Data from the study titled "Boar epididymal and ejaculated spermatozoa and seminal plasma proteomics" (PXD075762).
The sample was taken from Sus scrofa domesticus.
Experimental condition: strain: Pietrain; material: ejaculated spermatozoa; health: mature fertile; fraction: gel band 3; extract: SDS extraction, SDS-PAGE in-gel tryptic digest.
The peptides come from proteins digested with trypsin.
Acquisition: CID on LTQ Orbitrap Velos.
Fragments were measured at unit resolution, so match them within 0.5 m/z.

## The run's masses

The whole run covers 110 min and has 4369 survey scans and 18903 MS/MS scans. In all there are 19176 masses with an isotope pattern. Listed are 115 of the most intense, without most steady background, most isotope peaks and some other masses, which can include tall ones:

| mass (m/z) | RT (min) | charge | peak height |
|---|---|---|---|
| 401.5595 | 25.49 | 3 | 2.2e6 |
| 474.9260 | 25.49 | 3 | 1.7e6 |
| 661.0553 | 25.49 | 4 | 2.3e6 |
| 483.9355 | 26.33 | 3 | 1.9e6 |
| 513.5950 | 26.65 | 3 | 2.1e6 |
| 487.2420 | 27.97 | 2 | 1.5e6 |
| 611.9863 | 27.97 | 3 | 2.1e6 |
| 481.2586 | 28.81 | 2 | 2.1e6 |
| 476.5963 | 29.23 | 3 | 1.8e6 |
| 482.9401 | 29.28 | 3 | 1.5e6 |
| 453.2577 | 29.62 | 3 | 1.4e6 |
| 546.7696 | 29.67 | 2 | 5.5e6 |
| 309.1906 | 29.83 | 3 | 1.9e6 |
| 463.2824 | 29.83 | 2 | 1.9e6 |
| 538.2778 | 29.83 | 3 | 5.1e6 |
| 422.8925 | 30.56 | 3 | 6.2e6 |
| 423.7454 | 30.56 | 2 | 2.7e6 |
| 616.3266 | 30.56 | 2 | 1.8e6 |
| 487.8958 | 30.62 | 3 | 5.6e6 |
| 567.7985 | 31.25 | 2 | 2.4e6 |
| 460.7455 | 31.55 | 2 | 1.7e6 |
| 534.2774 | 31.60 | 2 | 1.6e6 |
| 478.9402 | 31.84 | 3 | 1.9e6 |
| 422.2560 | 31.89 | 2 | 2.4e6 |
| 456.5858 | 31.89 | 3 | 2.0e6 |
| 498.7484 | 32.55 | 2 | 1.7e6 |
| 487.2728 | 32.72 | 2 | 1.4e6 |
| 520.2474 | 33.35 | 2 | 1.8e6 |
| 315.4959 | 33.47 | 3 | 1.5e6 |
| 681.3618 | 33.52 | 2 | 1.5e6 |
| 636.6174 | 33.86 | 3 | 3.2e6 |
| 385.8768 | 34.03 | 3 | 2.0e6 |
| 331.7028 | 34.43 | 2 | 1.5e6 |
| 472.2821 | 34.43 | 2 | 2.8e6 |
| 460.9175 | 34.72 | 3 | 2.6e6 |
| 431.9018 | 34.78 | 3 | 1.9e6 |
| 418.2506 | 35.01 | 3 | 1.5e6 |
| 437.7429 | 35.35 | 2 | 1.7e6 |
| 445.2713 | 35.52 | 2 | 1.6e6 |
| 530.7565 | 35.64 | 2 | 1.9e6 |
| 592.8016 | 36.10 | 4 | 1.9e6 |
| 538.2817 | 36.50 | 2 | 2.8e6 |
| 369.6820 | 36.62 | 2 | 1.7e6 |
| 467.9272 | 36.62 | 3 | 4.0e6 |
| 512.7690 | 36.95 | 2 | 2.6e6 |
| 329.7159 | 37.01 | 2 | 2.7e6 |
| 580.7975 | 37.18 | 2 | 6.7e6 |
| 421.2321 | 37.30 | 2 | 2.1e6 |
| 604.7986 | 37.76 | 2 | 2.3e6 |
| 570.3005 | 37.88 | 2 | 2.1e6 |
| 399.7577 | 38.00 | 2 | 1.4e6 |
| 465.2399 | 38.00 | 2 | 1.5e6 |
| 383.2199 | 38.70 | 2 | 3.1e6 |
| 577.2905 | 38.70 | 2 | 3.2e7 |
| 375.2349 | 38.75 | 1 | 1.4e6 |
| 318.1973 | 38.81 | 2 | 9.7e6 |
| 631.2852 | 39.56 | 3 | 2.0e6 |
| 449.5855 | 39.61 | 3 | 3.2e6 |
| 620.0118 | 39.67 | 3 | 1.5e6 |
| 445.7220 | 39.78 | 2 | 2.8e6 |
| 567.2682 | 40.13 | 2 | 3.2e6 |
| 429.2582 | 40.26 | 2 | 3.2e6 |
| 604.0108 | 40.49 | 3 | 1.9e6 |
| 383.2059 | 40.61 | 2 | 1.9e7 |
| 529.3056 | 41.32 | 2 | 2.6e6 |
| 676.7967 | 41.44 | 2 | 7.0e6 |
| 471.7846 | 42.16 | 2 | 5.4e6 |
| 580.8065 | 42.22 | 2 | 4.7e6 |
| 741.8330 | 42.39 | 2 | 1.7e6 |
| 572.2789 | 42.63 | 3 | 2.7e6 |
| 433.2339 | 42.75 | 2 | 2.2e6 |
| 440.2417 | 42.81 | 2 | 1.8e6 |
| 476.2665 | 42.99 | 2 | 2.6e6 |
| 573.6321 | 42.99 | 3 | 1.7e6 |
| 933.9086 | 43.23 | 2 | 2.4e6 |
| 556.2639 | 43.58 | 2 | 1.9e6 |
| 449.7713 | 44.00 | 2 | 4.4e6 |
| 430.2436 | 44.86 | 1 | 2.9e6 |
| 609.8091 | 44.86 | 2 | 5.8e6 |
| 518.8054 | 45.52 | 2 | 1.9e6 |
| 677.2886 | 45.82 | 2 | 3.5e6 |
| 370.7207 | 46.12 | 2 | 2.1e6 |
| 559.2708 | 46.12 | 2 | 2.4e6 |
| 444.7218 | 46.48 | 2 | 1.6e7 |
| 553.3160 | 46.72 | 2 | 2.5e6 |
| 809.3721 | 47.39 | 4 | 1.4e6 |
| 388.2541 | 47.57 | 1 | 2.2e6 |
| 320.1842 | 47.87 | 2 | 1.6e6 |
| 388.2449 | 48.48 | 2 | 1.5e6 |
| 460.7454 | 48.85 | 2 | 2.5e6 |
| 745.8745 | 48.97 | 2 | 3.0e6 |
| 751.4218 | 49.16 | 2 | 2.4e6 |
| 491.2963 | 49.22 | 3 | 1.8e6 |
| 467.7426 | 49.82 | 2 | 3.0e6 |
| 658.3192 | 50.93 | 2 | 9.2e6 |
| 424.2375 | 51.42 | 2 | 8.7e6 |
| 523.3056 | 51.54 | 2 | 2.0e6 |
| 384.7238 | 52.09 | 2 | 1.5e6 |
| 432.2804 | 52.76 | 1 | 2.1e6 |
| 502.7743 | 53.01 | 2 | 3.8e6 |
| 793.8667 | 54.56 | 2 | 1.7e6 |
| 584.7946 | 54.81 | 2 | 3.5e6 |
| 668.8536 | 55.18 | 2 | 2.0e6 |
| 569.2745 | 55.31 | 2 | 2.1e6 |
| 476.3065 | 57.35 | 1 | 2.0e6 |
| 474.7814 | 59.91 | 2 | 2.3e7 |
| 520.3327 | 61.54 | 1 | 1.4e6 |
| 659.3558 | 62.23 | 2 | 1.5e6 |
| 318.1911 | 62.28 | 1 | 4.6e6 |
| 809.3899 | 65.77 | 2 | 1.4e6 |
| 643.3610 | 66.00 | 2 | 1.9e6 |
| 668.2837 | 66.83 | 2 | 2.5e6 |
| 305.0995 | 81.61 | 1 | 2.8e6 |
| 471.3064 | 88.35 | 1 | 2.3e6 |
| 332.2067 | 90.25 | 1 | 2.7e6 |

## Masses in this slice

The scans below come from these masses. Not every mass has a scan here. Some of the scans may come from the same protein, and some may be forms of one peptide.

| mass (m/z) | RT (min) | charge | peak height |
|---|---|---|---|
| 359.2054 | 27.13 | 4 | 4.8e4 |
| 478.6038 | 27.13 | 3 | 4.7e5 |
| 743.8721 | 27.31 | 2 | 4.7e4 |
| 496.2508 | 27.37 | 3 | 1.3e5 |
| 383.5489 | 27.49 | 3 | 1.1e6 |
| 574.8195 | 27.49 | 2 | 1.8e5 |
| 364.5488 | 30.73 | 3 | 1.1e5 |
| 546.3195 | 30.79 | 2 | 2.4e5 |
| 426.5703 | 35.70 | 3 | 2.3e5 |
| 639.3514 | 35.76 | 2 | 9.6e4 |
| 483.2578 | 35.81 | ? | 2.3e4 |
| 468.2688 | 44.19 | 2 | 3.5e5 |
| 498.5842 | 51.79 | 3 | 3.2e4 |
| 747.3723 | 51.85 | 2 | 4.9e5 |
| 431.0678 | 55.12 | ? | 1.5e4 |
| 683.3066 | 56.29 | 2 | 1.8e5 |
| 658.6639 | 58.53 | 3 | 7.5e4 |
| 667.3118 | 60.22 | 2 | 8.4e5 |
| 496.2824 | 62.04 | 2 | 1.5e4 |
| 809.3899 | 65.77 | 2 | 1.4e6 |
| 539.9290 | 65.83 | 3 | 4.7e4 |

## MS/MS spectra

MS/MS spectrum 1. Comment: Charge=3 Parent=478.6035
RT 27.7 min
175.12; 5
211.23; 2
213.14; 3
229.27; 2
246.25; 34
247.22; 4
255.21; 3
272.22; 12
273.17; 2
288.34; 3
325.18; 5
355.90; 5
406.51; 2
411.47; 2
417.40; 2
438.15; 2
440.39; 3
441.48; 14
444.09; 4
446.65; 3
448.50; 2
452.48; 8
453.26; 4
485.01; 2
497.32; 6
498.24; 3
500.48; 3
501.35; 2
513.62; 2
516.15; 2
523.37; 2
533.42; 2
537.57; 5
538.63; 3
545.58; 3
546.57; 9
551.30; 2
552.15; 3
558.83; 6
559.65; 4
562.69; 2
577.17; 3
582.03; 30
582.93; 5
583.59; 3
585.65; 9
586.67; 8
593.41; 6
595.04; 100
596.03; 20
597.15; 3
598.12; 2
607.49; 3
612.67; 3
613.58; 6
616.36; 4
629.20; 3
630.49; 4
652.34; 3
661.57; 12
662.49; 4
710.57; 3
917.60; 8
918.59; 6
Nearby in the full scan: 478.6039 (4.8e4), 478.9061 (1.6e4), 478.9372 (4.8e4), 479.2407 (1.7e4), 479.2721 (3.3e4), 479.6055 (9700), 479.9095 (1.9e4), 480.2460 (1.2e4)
Peak annotations: y(1) +R at 175.12, y(2) +A at 246.25, y(10)^2+ at 533.42, y(11)^2+ +P at 582.03, b(2) +RD at 272.22, b(4) +PA at 440.39, b(5) +G at 497.32, b(9) at 917.60, b(11)^2+ +RD at 595.04, b(2)-NH3 at 255.21
What it could be: {"RDPAGPLPLRDAR": "99%"}
From: a variant or close relative of alpha-mannosidase (MAN2C1, A0A8D1EYP5)

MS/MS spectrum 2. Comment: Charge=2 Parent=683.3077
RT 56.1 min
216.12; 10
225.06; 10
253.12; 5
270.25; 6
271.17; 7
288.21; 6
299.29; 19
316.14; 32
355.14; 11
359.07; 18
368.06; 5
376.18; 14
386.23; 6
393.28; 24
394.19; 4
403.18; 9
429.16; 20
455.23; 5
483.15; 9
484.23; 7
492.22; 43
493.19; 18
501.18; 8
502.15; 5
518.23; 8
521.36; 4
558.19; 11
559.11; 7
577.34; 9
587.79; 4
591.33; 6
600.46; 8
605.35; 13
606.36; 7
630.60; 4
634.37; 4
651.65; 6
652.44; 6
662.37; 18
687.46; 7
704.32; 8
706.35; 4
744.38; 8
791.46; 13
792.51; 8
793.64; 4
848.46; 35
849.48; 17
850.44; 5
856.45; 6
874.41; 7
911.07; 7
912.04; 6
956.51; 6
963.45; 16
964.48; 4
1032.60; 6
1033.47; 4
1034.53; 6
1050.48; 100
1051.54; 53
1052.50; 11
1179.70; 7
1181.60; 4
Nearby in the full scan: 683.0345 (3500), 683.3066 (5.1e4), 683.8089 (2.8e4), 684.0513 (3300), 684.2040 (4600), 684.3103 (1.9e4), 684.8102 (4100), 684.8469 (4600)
Peak annotations: y(2) +W[Dioxidation]R at 393.28, y(3) +V at 492.22, y(4) +L at 605.35, y(5) +G at 662.37, y(6) +E at 791.46, y(7) +G at 848.46, y(8) +D at 963.45, y(9) +S at 1050.48, b(2) +WE at 316.14, b(3) +S at 403.18, b(4) +D at 518.23, b(6) +GE at 704.32, b(8) +GL at 874.41, y(2)-NH3 at 376.18, b(4)-NH3 at 501.18, b(8)-H2O at 856.45, a(2) at 288.21, y(2) 13C at 394.19, y(3) 13C at 493.19, y(4) 13C at 606.36, y(6) 13C at 792.51, y(7) 13C at 849.48, y(8) 13C at 964.48, y(9) 13C at 1051.54
What it could be: {"WESDGEGLVW[Dioxidation]R": "90%"}
From: alpha-mannosidase (MAN2C1, A0A8D1EYP5)

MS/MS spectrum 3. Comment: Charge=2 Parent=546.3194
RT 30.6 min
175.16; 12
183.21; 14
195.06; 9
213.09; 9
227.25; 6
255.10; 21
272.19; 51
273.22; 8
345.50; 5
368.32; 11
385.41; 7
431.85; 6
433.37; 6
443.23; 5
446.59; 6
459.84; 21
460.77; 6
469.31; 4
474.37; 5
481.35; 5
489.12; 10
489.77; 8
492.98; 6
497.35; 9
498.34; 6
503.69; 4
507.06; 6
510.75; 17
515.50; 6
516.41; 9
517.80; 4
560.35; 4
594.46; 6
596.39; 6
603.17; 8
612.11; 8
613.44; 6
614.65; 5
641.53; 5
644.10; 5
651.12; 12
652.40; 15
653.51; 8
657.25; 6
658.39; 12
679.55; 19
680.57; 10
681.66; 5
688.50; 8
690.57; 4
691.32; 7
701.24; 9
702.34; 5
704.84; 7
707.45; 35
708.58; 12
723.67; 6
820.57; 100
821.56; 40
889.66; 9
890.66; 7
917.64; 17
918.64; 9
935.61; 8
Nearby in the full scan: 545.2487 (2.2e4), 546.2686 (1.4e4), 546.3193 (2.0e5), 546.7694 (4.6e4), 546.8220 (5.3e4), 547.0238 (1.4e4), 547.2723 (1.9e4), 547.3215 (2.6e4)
Compared with scan 1, the neutral mass is about 342.16 Da lighter. The peaks in common include scan 1's b(2), b(5), b(9) and y(1).
Peak annotations: y(1) +R at 175.16, y(3) +PL at 385.41, y(4) +L at 498.34, y(6) +GP at 652.40, y(8) +PA at 820.57, y(9) +D at 935.61, b(2) +RD at 272.19, b(5) +PAG at 497.35, b(6) +P at 594.46, b(7) +L at 707.45, b(9) +PL at 917.64, y(3)-NH3 at 368.32, y(4)-NH3 at 481.35, b(2)-NH3 at 255.10, a(5) at 469.31, y(6) 13C at 653.51, b(7) 13C at 708.58, y(8) 13C at 821.56, b(9) 13C at 918.64
What it could be: {"RDPAGPLPLR": "99%"}
From: a variant or close relative of alpha-mannosidase (MAN2C1, A0A8D1EYP5)

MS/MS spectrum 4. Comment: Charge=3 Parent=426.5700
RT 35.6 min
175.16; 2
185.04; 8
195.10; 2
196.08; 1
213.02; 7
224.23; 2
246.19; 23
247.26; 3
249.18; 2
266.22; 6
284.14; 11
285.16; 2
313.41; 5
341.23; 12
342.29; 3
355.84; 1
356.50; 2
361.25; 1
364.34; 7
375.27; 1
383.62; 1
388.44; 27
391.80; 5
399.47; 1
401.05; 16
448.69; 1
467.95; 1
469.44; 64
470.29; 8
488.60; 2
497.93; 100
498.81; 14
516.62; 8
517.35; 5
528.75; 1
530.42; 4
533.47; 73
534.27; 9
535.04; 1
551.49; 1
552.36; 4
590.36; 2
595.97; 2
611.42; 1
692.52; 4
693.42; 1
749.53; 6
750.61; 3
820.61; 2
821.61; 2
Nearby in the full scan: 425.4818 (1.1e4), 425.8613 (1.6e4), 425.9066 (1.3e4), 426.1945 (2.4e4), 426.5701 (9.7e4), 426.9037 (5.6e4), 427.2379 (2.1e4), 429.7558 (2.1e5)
Compared with scan 1, this peptide measures about 156.10 Da lighter. The peaks in common include that scan's y(2) and y(10)^2+. Shifted by that mass: that scan's b(4) to 284.14 (b(3) here), b(5) to 341.23 (b(4) here).
Peak annotations: y(2) +AR at 246.19, y(4) +RD at 517.35, y(6)^2+ +PL at 364.34, y(8)^2+ +PL at 469.44, y(9)^2+ +G at 497.93, y(10)^2+ +A at 533.47, y(11)^3+ +P at 388.44, b(2) +DP at 213.02, b(3) +A at 284.14, b(4) +G at 341.23, b(11)^2+ at 552.36, b(3)-H2O at 266.22, a(2) at 185.04
What it could be: {"DPAGPLPLRDAR": "99%"}
From: a variant or close relative of alpha-mannosidase (MAN2C1, A0A8D1EYP5)

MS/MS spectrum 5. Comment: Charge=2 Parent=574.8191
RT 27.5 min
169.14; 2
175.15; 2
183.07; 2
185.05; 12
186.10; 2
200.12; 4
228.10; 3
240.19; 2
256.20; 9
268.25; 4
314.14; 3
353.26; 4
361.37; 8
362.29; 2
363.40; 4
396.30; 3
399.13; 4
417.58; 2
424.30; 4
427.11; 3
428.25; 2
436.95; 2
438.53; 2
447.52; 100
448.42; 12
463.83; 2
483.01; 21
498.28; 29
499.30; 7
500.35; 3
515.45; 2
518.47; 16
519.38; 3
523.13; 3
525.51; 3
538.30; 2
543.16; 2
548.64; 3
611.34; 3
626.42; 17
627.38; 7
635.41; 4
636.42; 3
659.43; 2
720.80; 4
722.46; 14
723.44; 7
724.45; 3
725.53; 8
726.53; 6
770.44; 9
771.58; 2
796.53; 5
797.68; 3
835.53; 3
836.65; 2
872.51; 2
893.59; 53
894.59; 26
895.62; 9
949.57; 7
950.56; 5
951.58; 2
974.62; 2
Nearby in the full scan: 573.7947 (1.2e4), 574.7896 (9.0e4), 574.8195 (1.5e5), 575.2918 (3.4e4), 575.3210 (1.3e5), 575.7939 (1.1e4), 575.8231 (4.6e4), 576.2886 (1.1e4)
Peak annotations: y(1) +R at 175.15, y(2) +W at 361.37, y(3) +H at 498.28, y(4) +K at 626.42, y(5) +V at 725.53, y(5)^2+ at 363.40, y(6) +A at 796.53, y(7) +P at 893.59, y(7)^2+ at 447.52, y(8)^2+ +A at 483.01, y(9)^2+ +A at 518.47, b(2) +[Acetyl]-AA at 185.05, b(3) +A at 256.20, b(4) +P at 353.26, b(5) +A at 424.30, b(9) at 974.62, b(8)-H2O at 770.44, a(5) at 396.30, y(2) 13C at 362.29, y(3) 13C at 499.30, y(4) 13C at 627.38, y(6) 13C at 797.68, y(7) 13C at 894.59
What it could be: {"[Acetyl]-AAAPAVKHWR": "99%"}
From: alpha-mannosidase (MAN2C1, A0A8D1EYP5)

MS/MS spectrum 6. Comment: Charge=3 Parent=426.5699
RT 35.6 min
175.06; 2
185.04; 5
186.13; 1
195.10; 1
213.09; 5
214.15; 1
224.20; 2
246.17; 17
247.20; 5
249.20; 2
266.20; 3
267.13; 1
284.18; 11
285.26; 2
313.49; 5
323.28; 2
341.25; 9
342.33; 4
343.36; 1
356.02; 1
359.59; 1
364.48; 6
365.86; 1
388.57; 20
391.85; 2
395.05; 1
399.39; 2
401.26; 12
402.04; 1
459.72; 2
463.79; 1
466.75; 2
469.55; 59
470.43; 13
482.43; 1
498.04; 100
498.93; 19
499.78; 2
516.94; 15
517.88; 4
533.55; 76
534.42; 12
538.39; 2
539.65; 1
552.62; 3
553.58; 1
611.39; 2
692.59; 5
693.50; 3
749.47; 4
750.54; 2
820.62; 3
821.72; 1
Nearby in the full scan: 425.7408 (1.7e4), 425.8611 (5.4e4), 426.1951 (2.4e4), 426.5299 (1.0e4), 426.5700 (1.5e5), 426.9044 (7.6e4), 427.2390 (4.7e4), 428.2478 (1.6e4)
The same precursor as scan 4 and at about the same time. The peaks in common include that scan's b(3), b(4), y(2), y(6)^2+, y(8)^2+, y(9)^2+, y(10)^2+ and y(11)^3+.
Peak annotations: y(2) +AR at 246.17, y(6)^2+ at 364.48, y(8)^2+ +PL at 469.55, y(9)^2+ +G at 498.04, y(10)^2+ +A at 533.55, y(11)^3+ +P at 388.57, b(2) +DP at 213.09, b(3) +A at 284.18, b(4) +G at 341.25, b(10)^2+ at 516.94, b(3)-H2O at 266.20, a(2) at 185.04
What it could be: {"DPAGPLPLRDAR": "99%"}
From: a variant or close relative of alpha-mannosidase (MAN2C1, A0A8D1EYP5)

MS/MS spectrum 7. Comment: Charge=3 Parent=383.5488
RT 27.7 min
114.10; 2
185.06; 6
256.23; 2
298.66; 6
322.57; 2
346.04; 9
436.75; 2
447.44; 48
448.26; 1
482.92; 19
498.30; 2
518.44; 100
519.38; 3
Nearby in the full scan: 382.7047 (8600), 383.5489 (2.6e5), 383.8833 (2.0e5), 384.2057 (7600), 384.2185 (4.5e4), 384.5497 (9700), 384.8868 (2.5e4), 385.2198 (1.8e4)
Same neutral mass as scan 5, at another charge and at about the same time. Shared peaks include that scan's b(2), b(3), y(3), y(7)^2+, y(8)^2+ and y(9)^2+.
Peak annotations: y(3) +HWR at 498.30, y(7)^2+ at 447.44, y(7)^3+ at 298.66, y(8)^2+ +A at 482.92, y(9)^2+ +A at 518.44, y(9)^3+ at 346.04, b(1) +[Acetyl]-A at 114.10, b(2) +A at 185.06, b(3) +A at 256.23
What it could be: {"[Acetyl]-AAAPAVKHWR": "90%"}
From: alpha-mannosidase (MAN2C1, A0A8D1EYP5)

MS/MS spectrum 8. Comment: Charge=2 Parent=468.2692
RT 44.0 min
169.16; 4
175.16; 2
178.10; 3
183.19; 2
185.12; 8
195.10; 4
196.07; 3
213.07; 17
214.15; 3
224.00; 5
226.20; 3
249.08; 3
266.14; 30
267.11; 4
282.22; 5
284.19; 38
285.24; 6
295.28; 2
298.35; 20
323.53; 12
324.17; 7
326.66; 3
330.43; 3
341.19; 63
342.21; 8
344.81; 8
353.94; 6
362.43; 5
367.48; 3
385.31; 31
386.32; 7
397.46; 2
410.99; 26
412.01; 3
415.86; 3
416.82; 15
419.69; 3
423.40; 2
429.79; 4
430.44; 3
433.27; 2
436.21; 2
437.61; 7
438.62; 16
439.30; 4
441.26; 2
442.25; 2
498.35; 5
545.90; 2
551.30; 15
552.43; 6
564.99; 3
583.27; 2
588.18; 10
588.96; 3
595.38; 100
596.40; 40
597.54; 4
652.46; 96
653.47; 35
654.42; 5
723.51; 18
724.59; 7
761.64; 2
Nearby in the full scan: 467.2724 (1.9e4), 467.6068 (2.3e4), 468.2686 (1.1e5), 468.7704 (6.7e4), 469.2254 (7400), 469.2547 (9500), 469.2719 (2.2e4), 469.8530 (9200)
Against scan 3, this peptide measures about 156.10 Da lighter. Recurring here: that scan's y(1), y(3), y(4) and y(6). Moved by the same mass: scan 3's b(5) to 341.19 (b(4) here), b(7) to 551.30 (b(6) here).
Peak annotations: y(1) +R at 175.16, y(3) +PL at 385.31, y(4) +L at 498.35, y(5) +P at 595.38, y(5)^2+ at 298.35, y(6) +G at 652.46, y(7) +A at 723.51, y(8)^2+ +P at 410.99, b(2) +DP at 213.07, b(3) +A at 284.19, b(4) +G at 341.19, b(6) +PL at 551.30, b(2)-H2O at 195.10, b(3)-H2O at 266.14, a(2) at 185.12, y(3) 13C at 386.32, b(6) 13C at 552.43, y(5) 13C at 596.40, y(6) 13C at 653.47, y(7) 13C at 724.59
What it could be: {"DPAGPLPLR": "99%"}
From: a variant or close relative of alpha-mannosidase (MAN2C1, A0A8D1EYP5)

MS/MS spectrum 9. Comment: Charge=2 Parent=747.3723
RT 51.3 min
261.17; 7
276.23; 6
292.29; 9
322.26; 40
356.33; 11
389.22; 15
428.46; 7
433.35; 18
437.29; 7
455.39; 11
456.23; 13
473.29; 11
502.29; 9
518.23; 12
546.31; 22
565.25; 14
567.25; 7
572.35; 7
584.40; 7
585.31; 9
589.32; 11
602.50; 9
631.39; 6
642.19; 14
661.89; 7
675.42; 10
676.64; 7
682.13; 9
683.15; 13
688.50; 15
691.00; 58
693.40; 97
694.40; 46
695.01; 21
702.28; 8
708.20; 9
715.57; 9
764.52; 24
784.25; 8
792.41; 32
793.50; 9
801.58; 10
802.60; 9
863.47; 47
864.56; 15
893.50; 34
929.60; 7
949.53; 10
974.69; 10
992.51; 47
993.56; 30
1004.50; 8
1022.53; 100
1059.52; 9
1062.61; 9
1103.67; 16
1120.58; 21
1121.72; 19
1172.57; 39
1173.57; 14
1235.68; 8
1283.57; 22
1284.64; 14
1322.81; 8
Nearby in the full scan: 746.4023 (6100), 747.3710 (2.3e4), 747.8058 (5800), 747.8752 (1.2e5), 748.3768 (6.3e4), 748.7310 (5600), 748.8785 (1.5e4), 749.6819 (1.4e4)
Peak annotations: y(2) +FR at 322.26, y(3) +D at 437.29, y(4) +Q at 565.25, y(5) +Q at 693.40, y(6) +V at 792.41, y(7) +A at 863.47, y(8) +E at 992.51, y(9) +Q at 1120.58, y(10) +Y at 1283.57, y(11)^2+ +P at 691.00, b(4) at 502.29, b(5) +E at 631.39, b(6) +A at 702.28, b(7) +V at 801.58, b(8) +Q at 929.60, b(10) +QD at 1172.57, y(5)-H2O at 675.42, b(3)-H2O at 356.33, y(5) 13C at 694.40, y(6) 13C at 793.50, y(7) 13C at 864.56, y(8) 13C at 993.56, y(9) 13C at 1121.72, b(10) 13C at 1173.57, y(10) 13C at 1284.64
What it could be: {"LPYQEAVQQDFR": "99%"}
From: alpha-mannosidase (MAN2C1, A0A8D1EYP5)

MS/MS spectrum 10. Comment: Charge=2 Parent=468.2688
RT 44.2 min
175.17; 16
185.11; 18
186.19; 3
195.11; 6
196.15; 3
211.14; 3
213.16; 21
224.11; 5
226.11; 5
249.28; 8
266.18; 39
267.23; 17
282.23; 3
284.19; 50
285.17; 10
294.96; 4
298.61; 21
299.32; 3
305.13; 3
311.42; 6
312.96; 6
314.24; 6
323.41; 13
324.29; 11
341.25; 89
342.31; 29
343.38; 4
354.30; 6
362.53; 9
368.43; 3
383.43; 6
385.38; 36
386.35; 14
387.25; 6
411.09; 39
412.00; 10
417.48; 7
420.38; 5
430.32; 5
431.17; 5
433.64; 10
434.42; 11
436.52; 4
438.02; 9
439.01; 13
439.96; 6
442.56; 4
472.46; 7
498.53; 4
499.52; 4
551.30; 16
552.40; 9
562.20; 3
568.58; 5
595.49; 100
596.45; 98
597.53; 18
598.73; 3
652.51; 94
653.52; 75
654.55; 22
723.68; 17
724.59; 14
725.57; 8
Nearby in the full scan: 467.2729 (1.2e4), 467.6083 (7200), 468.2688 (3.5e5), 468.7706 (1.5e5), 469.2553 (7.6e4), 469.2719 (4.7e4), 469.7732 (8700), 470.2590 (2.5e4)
The same precursor as scan 8 and at about the same time. The peaks in common include that scan's b(6), y(1), y(3), y(4), y(5), y(6), y(7) and y(8)^2+.
Peak annotations: y(1) +R at 175.17, y(3) +PL at 385.38, y(4) +L at 498.53, y(5) +P at 595.49, y(6) +G at 652.51, y(7) +A at 723.68, y(7)^2+ at 362.53, y(8)^2+ +P at 411.09, b(2) +DP at 213.16, b(3) +A at 284.19, b(4) +G at 341.25, b(6) +PL at 551.30, b(2)-H2O at 195.11, b(3)-H2O at 266.18, a(2) at 185.11, y(3) 13C at 386.35
What it could be: {"DPAGPLPLR": "99%"}
From: a variant or close relative of alpha-mannosidase (MAN2C1, A0A8D1EYP5)

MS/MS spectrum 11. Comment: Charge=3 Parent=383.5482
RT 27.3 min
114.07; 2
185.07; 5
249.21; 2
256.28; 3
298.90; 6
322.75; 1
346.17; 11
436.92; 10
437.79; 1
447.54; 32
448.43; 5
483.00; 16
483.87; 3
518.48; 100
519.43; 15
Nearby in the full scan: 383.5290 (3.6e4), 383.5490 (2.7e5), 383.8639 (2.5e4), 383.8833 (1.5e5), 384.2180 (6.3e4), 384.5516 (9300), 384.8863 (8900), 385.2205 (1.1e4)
Same neutral mass as scan 5, in a different charge state and at about the same time. Recurring here: scan 5's b(2), b(3), y(7)^2+, y(8)^2+ and y(9)^2+.
Peak annotations: y(7)^2+ at 447.54, y(7)^3+ at 298.90, y(8)^2+ +A at 483.00, y(9)^2+ +A at 518.48, y(9)^3+ at 346.17, b(1) +[Acetyl]-A at 114.07, b(2) +A at 185.07, b(3) +A at 256.28
What it could be: {"[Acetyl]-AAAPAVKHWR": "90%"}
From: alpha-mannosidase (MAN2C1, A0A8D1EYP5)

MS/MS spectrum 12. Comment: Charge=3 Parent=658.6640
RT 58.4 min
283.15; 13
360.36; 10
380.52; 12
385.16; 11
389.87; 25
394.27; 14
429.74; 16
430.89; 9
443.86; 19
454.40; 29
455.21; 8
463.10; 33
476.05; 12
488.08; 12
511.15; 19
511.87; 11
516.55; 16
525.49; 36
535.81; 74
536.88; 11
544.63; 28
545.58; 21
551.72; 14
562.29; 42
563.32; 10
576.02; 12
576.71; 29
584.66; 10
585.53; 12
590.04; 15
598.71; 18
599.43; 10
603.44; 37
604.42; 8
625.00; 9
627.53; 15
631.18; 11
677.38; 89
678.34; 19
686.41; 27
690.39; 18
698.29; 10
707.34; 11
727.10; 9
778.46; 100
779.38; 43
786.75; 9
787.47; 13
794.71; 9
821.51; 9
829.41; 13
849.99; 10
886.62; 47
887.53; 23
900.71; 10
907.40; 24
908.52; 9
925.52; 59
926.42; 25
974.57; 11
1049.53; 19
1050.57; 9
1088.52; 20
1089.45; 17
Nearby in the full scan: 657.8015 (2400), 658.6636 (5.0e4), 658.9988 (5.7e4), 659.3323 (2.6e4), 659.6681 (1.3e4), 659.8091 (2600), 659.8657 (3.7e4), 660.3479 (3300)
Peak annotations: y(4) at 562.29, y(5) +D at 677.38, y(6) +T at 778.46, y(6)^2+ at 389.87, y(7) +F at 925.52, y(8) +Y at 1088.52, y(11)^2+ +SPV at 686.41, b(5) at 603.44, b(6) +S at 690.39, b(7) +P at 787.47, b(7)^2+ at 394.27, b(8) +V at 886.62, b(8)^2+ at 443.86, b(9)^2+ +Y at 525.49, b(15)^2+ at 900.71, y(8)-H2O^2+ at 535.81, b(9)-H2O^2+ at 516.55, b(10)-H2O^2+ at 590.04, y(4) 13C at 563.32, b(5) 13C at 604.42, y(5) 13C at 678.34, y(6) 13C at 779.38, b(8) 13C at 887.53, y(7) 13C at 926.42, y(8) 13C at 1089.45
What it could be: {"VEKFVSPVYFTDC[Carbamidomethyl]NLR": "99%"}
From: alpha-mannosidase (MAN2C1, A0A8D1EYP5)

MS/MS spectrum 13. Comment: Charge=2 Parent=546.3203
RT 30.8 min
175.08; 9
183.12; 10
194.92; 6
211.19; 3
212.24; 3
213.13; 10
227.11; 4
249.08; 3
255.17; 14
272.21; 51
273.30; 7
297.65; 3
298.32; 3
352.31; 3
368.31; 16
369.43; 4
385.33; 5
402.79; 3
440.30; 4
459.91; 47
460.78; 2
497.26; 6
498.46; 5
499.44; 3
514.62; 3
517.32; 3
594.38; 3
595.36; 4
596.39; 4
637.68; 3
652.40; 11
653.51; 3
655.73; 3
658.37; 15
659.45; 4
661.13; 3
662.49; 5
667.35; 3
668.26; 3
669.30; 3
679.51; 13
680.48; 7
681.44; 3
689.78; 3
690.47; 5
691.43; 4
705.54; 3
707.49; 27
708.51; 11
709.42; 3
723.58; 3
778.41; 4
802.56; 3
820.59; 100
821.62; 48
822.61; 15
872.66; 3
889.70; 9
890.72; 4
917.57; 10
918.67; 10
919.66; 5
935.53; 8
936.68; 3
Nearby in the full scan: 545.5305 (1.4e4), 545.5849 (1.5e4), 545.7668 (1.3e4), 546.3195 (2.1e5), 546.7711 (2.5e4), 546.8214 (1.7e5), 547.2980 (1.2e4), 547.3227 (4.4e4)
Same precursor as scan 3 and at about the same time. Recurring here: that scan's b(6), b(7), b(9), y(1), y(3), y(6), y(8) and y(9).
Peak annotations: y(1) +R at 175.08, y(3) +PL at 385.33, y(5) +PL at 595.36, y(6) +G at 652.40, y(7) +A at 723.58, y(8) +P at 820.59, y(9) +D at 935.53, b(2) +RD at 272.21, b(4) +PA at 440.30, b(5) +G at 497.26, b(6) +P at 594.38, b(7) +L at 707.49, b(9) +PL at 917.57, y(3)-NH3 at 368.31, y(8)-H2O at 802.56, b(2)-NH3 at 255.17, b(3)-NH3 at 352.31, b(7)-NH3 at 690.47, a(7) at 679.51, y(3)-NH3 13C at 369.43, y(6) 13C at 653.51, b(7) 13C at 708.51, y(8) 13C at 821.62, y(9) 13C at 936.68
What it could be: {"RDPAGPLPLR": "99%"}
From: a variant or close relative of alpha-mannosidase (MAN2C1, A0A8D1EYP5)

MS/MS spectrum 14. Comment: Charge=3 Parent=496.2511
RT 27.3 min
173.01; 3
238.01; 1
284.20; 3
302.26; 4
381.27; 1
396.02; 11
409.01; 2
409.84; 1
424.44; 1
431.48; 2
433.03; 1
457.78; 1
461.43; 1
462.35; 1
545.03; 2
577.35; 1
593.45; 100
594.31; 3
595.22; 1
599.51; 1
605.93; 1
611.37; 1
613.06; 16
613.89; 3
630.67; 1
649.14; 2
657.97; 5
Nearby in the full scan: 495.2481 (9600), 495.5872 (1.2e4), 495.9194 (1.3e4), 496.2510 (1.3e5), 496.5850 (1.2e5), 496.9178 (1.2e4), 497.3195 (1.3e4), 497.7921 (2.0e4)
Peak annotations: y(11)^2+ at 593.45, y(11)^3+ at 396.02, y(12)^2+ +E at 657.97, b(2) +DG at 173.01, b(3) +E at 302.26, b(3)-H2O at 284.20
What it could be: {"DGEPVQGLTKEGEK": "99%"}
From: alpha-mannosidase (MAN2C1, A0A8D1EYP5)

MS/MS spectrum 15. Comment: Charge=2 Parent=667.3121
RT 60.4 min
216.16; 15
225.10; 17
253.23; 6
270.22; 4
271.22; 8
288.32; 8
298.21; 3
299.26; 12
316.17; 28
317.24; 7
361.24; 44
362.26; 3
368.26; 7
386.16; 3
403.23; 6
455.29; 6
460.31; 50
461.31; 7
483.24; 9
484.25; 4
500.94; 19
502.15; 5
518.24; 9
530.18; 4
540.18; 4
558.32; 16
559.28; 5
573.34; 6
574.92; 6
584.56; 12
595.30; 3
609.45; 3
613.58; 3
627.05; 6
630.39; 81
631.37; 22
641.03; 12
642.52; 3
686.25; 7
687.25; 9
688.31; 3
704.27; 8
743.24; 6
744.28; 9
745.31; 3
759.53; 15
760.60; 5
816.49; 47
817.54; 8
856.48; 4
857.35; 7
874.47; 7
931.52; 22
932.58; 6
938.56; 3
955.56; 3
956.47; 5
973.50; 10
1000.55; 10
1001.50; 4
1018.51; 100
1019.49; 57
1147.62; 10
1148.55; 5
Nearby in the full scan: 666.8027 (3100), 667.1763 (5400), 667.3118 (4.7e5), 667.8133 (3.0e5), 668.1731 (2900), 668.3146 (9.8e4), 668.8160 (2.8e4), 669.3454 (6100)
Against scan 2, the neutral mass is about 31.99 Da lighter. The peaks in common include that scan's b(2), b(3), b(4), b(6) and b(8). Shifted by that mass: that scan's y(2) to 361.24, y(3) to 460.31, y(4) to 573.34, y(5) to 630.39, y(6) to 759.53.
Peak annotations: y(2) +WR at 361.24, y(3) +V at 460.31, y(4) +L at 573.34, y(5) +G at 630.39, y(6) +E at 759.53, y(7) +G at 816.49, y(8) +D at 931.52, y(9) +S at 1018.51, y(10) +E at 1147.62, b(2) +WE at 316.17, b(3) +S at 403.23, b(4) +D at 518.24, b(6) +GE at 704.27, b(8) +GL at 874.47, b(9) +V at 973.50, y(9)-H2O at 1000.55, y(9)-H2O^2+ at 500.94, b(2)-H2O at 298.21, b(6)-H2O at 686.25, b(7)-H2O at 743.24, b(8)-H2O at 856.48, b(9)-H2O at 955.56, a(2) at 288.32, y(2) 13C at 362.26, y(3) 13C at 461.31, y(5) 13C at 631.37, y(6) 13C at 760.60, y(7) 13C at 817.54, y(8) 13C at 932.58, y(9) 13C at 1019.49, y(10) 13C at 1148.55
What it could be: {"WESDGEGLVWR": "99%"}
From: alpha-mannosidase (MAN2C1, A0A8D1EYP5)

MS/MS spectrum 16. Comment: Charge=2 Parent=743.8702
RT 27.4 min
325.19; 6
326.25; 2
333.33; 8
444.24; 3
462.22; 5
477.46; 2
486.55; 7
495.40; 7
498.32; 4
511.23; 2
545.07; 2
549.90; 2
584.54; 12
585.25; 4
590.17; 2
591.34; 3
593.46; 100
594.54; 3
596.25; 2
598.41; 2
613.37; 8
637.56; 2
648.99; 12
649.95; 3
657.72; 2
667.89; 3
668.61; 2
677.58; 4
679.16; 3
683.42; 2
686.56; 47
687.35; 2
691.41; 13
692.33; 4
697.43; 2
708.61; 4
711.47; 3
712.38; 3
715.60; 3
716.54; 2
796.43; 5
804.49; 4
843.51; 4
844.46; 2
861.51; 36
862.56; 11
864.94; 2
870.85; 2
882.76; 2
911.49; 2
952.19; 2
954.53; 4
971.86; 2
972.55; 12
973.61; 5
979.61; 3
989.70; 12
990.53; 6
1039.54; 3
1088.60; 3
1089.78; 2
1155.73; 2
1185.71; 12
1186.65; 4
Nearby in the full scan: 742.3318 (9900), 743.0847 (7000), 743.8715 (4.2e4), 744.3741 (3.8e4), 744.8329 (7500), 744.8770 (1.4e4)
Peak annotations: y(3) +GEK at 333.33, y(4) +E at 462.22, y(6) +TK at 691.41, y(7) +L at 804.49, y(8) +G at 861.51, y(9) +Q at 989.70, y(9)^2+ at 495.40, y(10) +V at 1088.60, y(11) +P at 1185.71, y(11)^2+ at 593.46, y(13)^2+ +GE at 686.56, b(5) at 498.32, b(8) +QGL at 796.43, y(4)-H2O at 444.24, y(8)-H2O at 843.51, y(9)-NH3 at 972.55, y(11)-H2O^2+ at 584.54, y(12)-H2O^2+ at 648.99, y(6) 13C at 692.33, y(8) 13C at 862.56, y(9)-NH3 13C at 973.61, y(9) 13C at 990.53, y(10) 13C at 1089.78, y(11) 13C at 1186.65
What it could be: {"DGEPVQGLTKEGEK": "99%"}
From: alpha-mannosidase (MAN2C1, A0A8D1EYP5)

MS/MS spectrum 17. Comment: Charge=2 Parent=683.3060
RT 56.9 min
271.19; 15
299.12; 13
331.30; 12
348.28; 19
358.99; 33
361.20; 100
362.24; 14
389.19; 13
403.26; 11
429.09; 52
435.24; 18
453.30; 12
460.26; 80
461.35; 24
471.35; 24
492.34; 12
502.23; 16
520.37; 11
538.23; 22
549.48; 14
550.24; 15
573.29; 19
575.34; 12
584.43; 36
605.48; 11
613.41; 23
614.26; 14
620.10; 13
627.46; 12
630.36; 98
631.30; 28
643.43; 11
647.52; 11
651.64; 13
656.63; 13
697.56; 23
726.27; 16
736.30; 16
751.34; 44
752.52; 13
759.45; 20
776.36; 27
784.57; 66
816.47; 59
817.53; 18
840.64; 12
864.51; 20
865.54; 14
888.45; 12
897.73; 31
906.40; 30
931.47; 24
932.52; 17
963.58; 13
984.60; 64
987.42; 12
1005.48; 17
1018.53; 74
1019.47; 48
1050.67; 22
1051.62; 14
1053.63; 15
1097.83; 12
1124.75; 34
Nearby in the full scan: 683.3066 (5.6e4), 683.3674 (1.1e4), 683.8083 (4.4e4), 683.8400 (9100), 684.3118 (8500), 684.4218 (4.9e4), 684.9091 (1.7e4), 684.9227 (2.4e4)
Compared with scan 15, this peptide measures about 31.99 Da heavier. Shared peaks include scan 15's y(2), y(3), y(4), y(5), y(6), y(7), y(8) and y(9). Moved by the same mass: that scan's b(2) to 348.28, b(3) to 435.24, b(4) to 550.24, b(6) to 736.30, b(8) to 906.40.
Peak annotations: y(2) +WR at 361.20, y(3) +V at 460.26, y(4) +L at 573.29, y(5) +G at 630.36, y(6) +E at 759.45, y(7) +G at 816.47, y(8) +D at 931.47, y(9) +S at 1018.53, b(2) +W[Dioxidation]E at 348.28, b(3) +S at 435.24, b(4) +D at 550.24, b(6) +GE at 736.30, b(8) +GL at 906.40, b(9) +V at 1005.48, y(5)-NH3 at 613.41, b(8)-H2O at 888.45, b(9)-H2O at 987.42, y(2) 13C at 362.24, y(3) 13C at 461.35, y(5) 13C at 631.30, y(7) 13C at 817.53, y(8) 13C at 932.52, y(9) 13C at 1019.47
What it could be: {"W[Dioxidation]ESDGEGLVWR": "90%"}
From: alpha-mannosidase (MAN2C1, A0A8D1EYP5)

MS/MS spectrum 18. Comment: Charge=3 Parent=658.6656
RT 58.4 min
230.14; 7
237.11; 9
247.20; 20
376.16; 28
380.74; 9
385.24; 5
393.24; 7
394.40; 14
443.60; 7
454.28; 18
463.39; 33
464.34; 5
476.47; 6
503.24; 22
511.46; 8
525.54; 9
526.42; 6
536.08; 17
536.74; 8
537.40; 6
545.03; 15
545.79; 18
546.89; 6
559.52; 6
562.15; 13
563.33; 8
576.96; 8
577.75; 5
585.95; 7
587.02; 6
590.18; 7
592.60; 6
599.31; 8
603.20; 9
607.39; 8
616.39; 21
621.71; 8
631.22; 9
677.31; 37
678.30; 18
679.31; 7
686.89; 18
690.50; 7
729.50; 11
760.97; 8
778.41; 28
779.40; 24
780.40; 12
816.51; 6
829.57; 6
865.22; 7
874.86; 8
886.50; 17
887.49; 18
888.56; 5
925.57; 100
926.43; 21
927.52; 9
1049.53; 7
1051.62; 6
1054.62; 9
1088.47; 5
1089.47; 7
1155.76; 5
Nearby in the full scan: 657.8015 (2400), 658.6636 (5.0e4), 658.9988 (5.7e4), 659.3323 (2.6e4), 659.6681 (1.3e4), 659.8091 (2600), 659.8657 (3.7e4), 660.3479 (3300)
The same precursor as scan 12 and at about the same time. Recurring here: that scan's b(7)^2+, b(8), b(9)^2+, y(4), y(5), y(6), y(7) and y(8).
Peak annotations: y(4) at 562.15, y(5) +D at 677.31, y(6) +T at 778.41, y(7) +F at 925.57, y(7)^2+ at 463.39, y(8) +Y at 1088.47, y(8)^2+ at 545.03, b(5) at 603.20, b(6) +S at 690.50, b(7)^2+ +P at 394.40, b(8) +V at 886.50, b(9) +Y at 1049.53, b(9)^2+ at 525.54, b(10)^2+ +F at 599.31, y(5) 13C at 678.30, y(7) 13C at 926.43
What it could be: {"VEKFVSPVYFTDC[Carbamidomethyl]NLR": "99%"}
From: alpha-mannosidase (MAN2C1, A0A8D1EYP5)

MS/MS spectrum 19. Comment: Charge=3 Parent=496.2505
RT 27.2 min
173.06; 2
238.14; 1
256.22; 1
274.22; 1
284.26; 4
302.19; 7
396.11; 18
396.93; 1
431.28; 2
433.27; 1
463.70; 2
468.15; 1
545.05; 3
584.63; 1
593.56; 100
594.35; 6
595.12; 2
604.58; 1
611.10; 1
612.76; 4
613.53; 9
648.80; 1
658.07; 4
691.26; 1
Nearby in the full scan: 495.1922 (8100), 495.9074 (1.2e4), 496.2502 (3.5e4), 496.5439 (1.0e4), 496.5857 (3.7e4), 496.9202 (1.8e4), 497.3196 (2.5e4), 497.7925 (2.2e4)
The same precursor as scan 14 and at about the same time. Recurring here: scan 14's b(2), b(3), y(11)^2+, y(11)^3+ and y(12)^2+.
Peak annotations: y(8)^2+ at 431.28, y(10)^2+ +VQ at 545.05, y(11)^2+ +P at 593.56, y(11)^3+ at 396.11, y(12)^2+ +E at 658.07, b(2) +DG at 173.06, b(3) +E at 302.19, b(3)-H2O at 284.26
What it could be: {"DGEPVQGLTKEGEK": "90%"}
From: alpha-mannosidase (MAN2C1, A0A8D1EYP5)

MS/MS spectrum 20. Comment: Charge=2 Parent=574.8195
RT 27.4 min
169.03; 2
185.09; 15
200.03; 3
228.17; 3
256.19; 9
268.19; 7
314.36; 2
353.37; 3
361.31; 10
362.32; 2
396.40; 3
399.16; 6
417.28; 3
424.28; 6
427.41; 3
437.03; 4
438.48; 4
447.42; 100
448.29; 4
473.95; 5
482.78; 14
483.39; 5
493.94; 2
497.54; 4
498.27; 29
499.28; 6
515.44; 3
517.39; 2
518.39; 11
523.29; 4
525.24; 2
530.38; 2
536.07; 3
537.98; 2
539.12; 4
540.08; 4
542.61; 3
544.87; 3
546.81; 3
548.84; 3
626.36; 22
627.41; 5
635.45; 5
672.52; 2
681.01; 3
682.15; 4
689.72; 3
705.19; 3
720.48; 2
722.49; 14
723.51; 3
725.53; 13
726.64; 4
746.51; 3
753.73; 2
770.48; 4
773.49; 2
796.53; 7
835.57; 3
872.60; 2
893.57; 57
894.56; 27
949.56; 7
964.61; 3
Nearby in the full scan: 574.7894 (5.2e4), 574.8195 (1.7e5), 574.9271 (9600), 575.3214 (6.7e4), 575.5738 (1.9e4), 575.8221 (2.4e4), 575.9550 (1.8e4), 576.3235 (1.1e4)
Same neutral mass as scan 7, at another charge and at about the same time. The peaks in common include that scan's b(2), b(3), y(3), y(7)^2+, y(8)^2+ and y(9)^2+.
Peak annotations: y(2) +WR at 361.31, y(3) +H at 498.27, y(4) +K at 626.36, y(5) +V at 725.53, y(6) +A at 796.53, y(7) +P at 893.57, y(7)^2+ at 447.42, y(8) +A at 964.61, y(8)^2+ at 482.78, y(9)^2+ +A at 518.39, b(2) +[Acetyl]-AA at 185.09, b(3) +A at 256.19, b(4) +P at 353.37, b(5) +A at 424.28, b(6) +V at 523.29, b(8)-H2O at 770.48, a(3) at 228.17, y(2) 13C at 362.32, y(3) 13C at 499.28, y(4) 13C at 627.41, y(5) 13C at 726.64, y(7) 13C at 894.56
What it could be: {"[Acetyl]-AAAPAVKHWR": "99%"}
From: alpha-mannosidase (MAN2C1, A0A8D1EYP5)

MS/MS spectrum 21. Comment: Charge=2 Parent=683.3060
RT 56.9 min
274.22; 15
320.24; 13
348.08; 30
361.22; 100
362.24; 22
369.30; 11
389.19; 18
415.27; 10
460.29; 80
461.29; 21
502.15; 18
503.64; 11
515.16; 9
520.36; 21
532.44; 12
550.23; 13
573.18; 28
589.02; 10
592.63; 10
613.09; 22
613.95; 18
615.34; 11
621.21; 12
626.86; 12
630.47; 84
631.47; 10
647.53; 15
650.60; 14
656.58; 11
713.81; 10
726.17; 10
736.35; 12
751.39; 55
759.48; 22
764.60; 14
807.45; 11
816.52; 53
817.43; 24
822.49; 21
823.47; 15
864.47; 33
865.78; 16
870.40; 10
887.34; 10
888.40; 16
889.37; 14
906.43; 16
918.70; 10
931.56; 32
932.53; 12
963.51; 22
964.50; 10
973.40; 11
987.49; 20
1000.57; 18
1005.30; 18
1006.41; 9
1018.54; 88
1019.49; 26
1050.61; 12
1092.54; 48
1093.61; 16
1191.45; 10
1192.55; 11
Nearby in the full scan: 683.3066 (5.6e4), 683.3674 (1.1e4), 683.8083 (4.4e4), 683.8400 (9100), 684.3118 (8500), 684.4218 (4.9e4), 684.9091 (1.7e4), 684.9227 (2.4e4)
Same precursor as scan 17 and at about the same time. Shared peaks include that scan's y(2), y(3), y(4), y(5), y(6), y(7), y(8) and y(9).
Peak annotations: y(2) +WR at 361.22, y(3) +V at 460.29, y(4) +L at 573.18, y(5) +G at 630.47, y(6) +E at 759.48, y(7) +G at 816.52, y(8) +D at 931.56, y(9) +S at 1018.54, b(2) +W[Dioxidation]E at 348.08, b(4) +SD at 550.23, b(6) +GE at 736.35, b(8) +GL at 906.43, b(9) +V at 1005.30, b(10) +W at 1191.45, b(8)-H2O at 888.40, b(9)-H2O at 987.49, a(2) at 320.24, y(2) 13C at 362.24, y(3) 13C at 461.29, y(5) 13C at 631.47, y(7) 13C at 817.43, y(8) 13C at 932.53, b(9) 13C at 1006.41, y(9) 13C at 1019.49
What it could be: {"W[Dioxidation]ESDGEGLVWR": "90%"}
From: alpha-mannosidase (MAN2C1, A0A8D1EYP5)

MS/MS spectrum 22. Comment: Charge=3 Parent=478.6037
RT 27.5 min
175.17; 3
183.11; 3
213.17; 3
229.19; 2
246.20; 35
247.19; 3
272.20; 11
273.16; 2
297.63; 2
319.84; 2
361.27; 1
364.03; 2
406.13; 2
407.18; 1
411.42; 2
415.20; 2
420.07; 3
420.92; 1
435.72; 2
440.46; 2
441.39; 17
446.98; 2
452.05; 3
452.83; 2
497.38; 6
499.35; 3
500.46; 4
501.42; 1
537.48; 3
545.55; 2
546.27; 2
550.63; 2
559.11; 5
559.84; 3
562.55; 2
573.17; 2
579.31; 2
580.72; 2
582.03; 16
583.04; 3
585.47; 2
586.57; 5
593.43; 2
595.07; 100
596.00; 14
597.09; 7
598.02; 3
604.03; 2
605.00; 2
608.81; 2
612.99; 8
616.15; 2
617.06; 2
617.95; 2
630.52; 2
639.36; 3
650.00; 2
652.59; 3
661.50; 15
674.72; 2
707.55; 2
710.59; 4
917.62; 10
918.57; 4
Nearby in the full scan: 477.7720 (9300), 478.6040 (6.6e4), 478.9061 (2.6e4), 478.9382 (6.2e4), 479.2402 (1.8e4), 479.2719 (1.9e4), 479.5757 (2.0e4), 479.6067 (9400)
Same precursor as scan 1 and at about the same time. The peaks in common include that scan's b(2), b(4), b(5), b(9), b(11)^2+, y(1), y(2) and y(11)^2+.
Peak annotations: y(1) +R at 175.17, y(2) +A at 246.20, y(11)^2+ at 582.03, y(12)^2+ +D at 639.36, b(2) +RD at 272.20, b(4) +PA at 440.46, b(5) +G at 497.38, b(7) +PL at 707.55, b(9) +PL at 917.62, b(10)^2+ +R at 537.48, b(11)^2+ +D at 595.07, y(2)-NH3 at 229.19, y(4)-H2O at 499.35, b(9) 13C at 918.57
What it could be: {"RDPAGPLPLRDAR": "99%"}
From: a variant or close relative of alpha-mannosidase (MAN2C1, A0A8D1EYP5)

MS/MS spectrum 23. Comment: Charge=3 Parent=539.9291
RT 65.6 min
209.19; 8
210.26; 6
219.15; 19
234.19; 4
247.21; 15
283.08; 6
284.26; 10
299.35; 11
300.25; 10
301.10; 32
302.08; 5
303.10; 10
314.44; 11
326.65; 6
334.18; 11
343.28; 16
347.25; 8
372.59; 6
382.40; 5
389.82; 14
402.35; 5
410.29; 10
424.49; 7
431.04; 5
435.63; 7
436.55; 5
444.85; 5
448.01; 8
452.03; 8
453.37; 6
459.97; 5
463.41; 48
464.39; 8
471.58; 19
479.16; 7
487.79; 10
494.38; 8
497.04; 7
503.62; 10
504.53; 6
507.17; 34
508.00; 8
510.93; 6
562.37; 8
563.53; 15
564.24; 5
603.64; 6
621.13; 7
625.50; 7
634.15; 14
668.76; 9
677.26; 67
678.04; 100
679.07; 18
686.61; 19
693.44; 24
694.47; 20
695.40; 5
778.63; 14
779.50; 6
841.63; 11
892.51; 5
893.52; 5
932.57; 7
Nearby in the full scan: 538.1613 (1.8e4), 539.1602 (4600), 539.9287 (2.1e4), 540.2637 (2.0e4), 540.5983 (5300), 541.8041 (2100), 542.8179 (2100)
Relative to scan 12, the neutral mass is about 356.20 Da lighter. Shared peaks include scan 12's y(4), y(5), y(6)^2+ and y(11)^2+. Moved by the same mass, divided by the ion's charge: that scan's b(5) to 247.21 (b(2) here), b(6) to 334.18 (b(3) here), b(9)^2+ to 347.25 (b(6)^2+ here).
Peak annotations: y(3) +NLR at 402.35, y(4) +C[Carbamidomethyl] at 562.37, y(5) +D at 677.26, y(6)^2+ +T at 389.82, y(7)^2+ +F at 463.41, y(11)^2+ at 686.61, b(2) +FV at 247.21, b(3) +S at 334.18, b(6) +PVY at 693.44, b(6)^2+ at 347.25, b(8)^2+ +FT at 471.58, a(2) at 219.15
What it could be: {"FVSPVYFTDC[Carbamidomethyl]NLR": "99%"}
From: alpha-mannosidase (MAN2C1, A0A8D1EYP5)

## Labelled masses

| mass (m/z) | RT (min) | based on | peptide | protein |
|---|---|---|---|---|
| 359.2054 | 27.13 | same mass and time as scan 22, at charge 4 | RDPAGPLPLRDAR | a variant or close relative of MAN2C1 |
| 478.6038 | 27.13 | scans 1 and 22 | RDPAGPLPLRDAR | a variant or close relative of MAN2C1 |
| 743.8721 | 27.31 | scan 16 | DGEPVQGLTKEGEK | MAN2C1 |
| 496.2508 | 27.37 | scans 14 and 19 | DGEPVQGLTKEGEK | MAN2C1 |
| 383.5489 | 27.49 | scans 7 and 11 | [Acetyl]-AAAPAVKHWR | MAN2C1 |
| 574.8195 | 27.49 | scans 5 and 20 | [Acetyl]-AAAPAVKHWR | MAN2C1 |
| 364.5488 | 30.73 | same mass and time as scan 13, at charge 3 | RDPAGPLPLR | a variant or close relative of MAN2C1 |
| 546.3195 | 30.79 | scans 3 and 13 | RDPAGPLPLR | a variant or close relative of MAN2C1 |
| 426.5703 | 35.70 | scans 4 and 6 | DPAGPLPLRDAR | a variant or close relative of MAN2C1 |
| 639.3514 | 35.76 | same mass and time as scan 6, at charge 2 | DPAGPLPLRDAR | a variant or close relative of MAN2C1 |
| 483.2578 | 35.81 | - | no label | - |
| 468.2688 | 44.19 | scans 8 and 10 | DPAGPLPLR | a variant or close relative of MAN2C1 |
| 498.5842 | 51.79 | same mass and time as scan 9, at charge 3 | LPYQEAVQQDFR | MAN2C1 |
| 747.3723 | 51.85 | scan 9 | LPYQEAVQQDFR | MAN2C1 |
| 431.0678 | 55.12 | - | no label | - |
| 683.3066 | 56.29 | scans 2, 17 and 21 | WESDGEGLVW[Dioxidation]R | MAN2C1 |
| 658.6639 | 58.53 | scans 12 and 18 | VEKFVSPVYFTDC[Carbamidomethyl]NLR | MAN2C1 |
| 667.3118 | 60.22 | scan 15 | WESDGEGLVWR | MAN2C1 |
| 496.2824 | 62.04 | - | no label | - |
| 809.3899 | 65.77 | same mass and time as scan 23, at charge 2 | FVSPVYFTDC[Carbamidomethyl]NLR | MAN2C1 |
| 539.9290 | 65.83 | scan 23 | FVSPVYFTDC[Carbamidomethyl]NLR | MAN2C1 |

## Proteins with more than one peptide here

- Scans 1, 2, 3, 4, 5, 6, 7, 8, 9, 10, 11, 12, 13, 14, 15, 16, 17, 18, 19, 20, 21, 22 and 23: 10 peptides of alpha-mannosidase (MAN2C1, A0A8D1EYP5) or of its close relatives.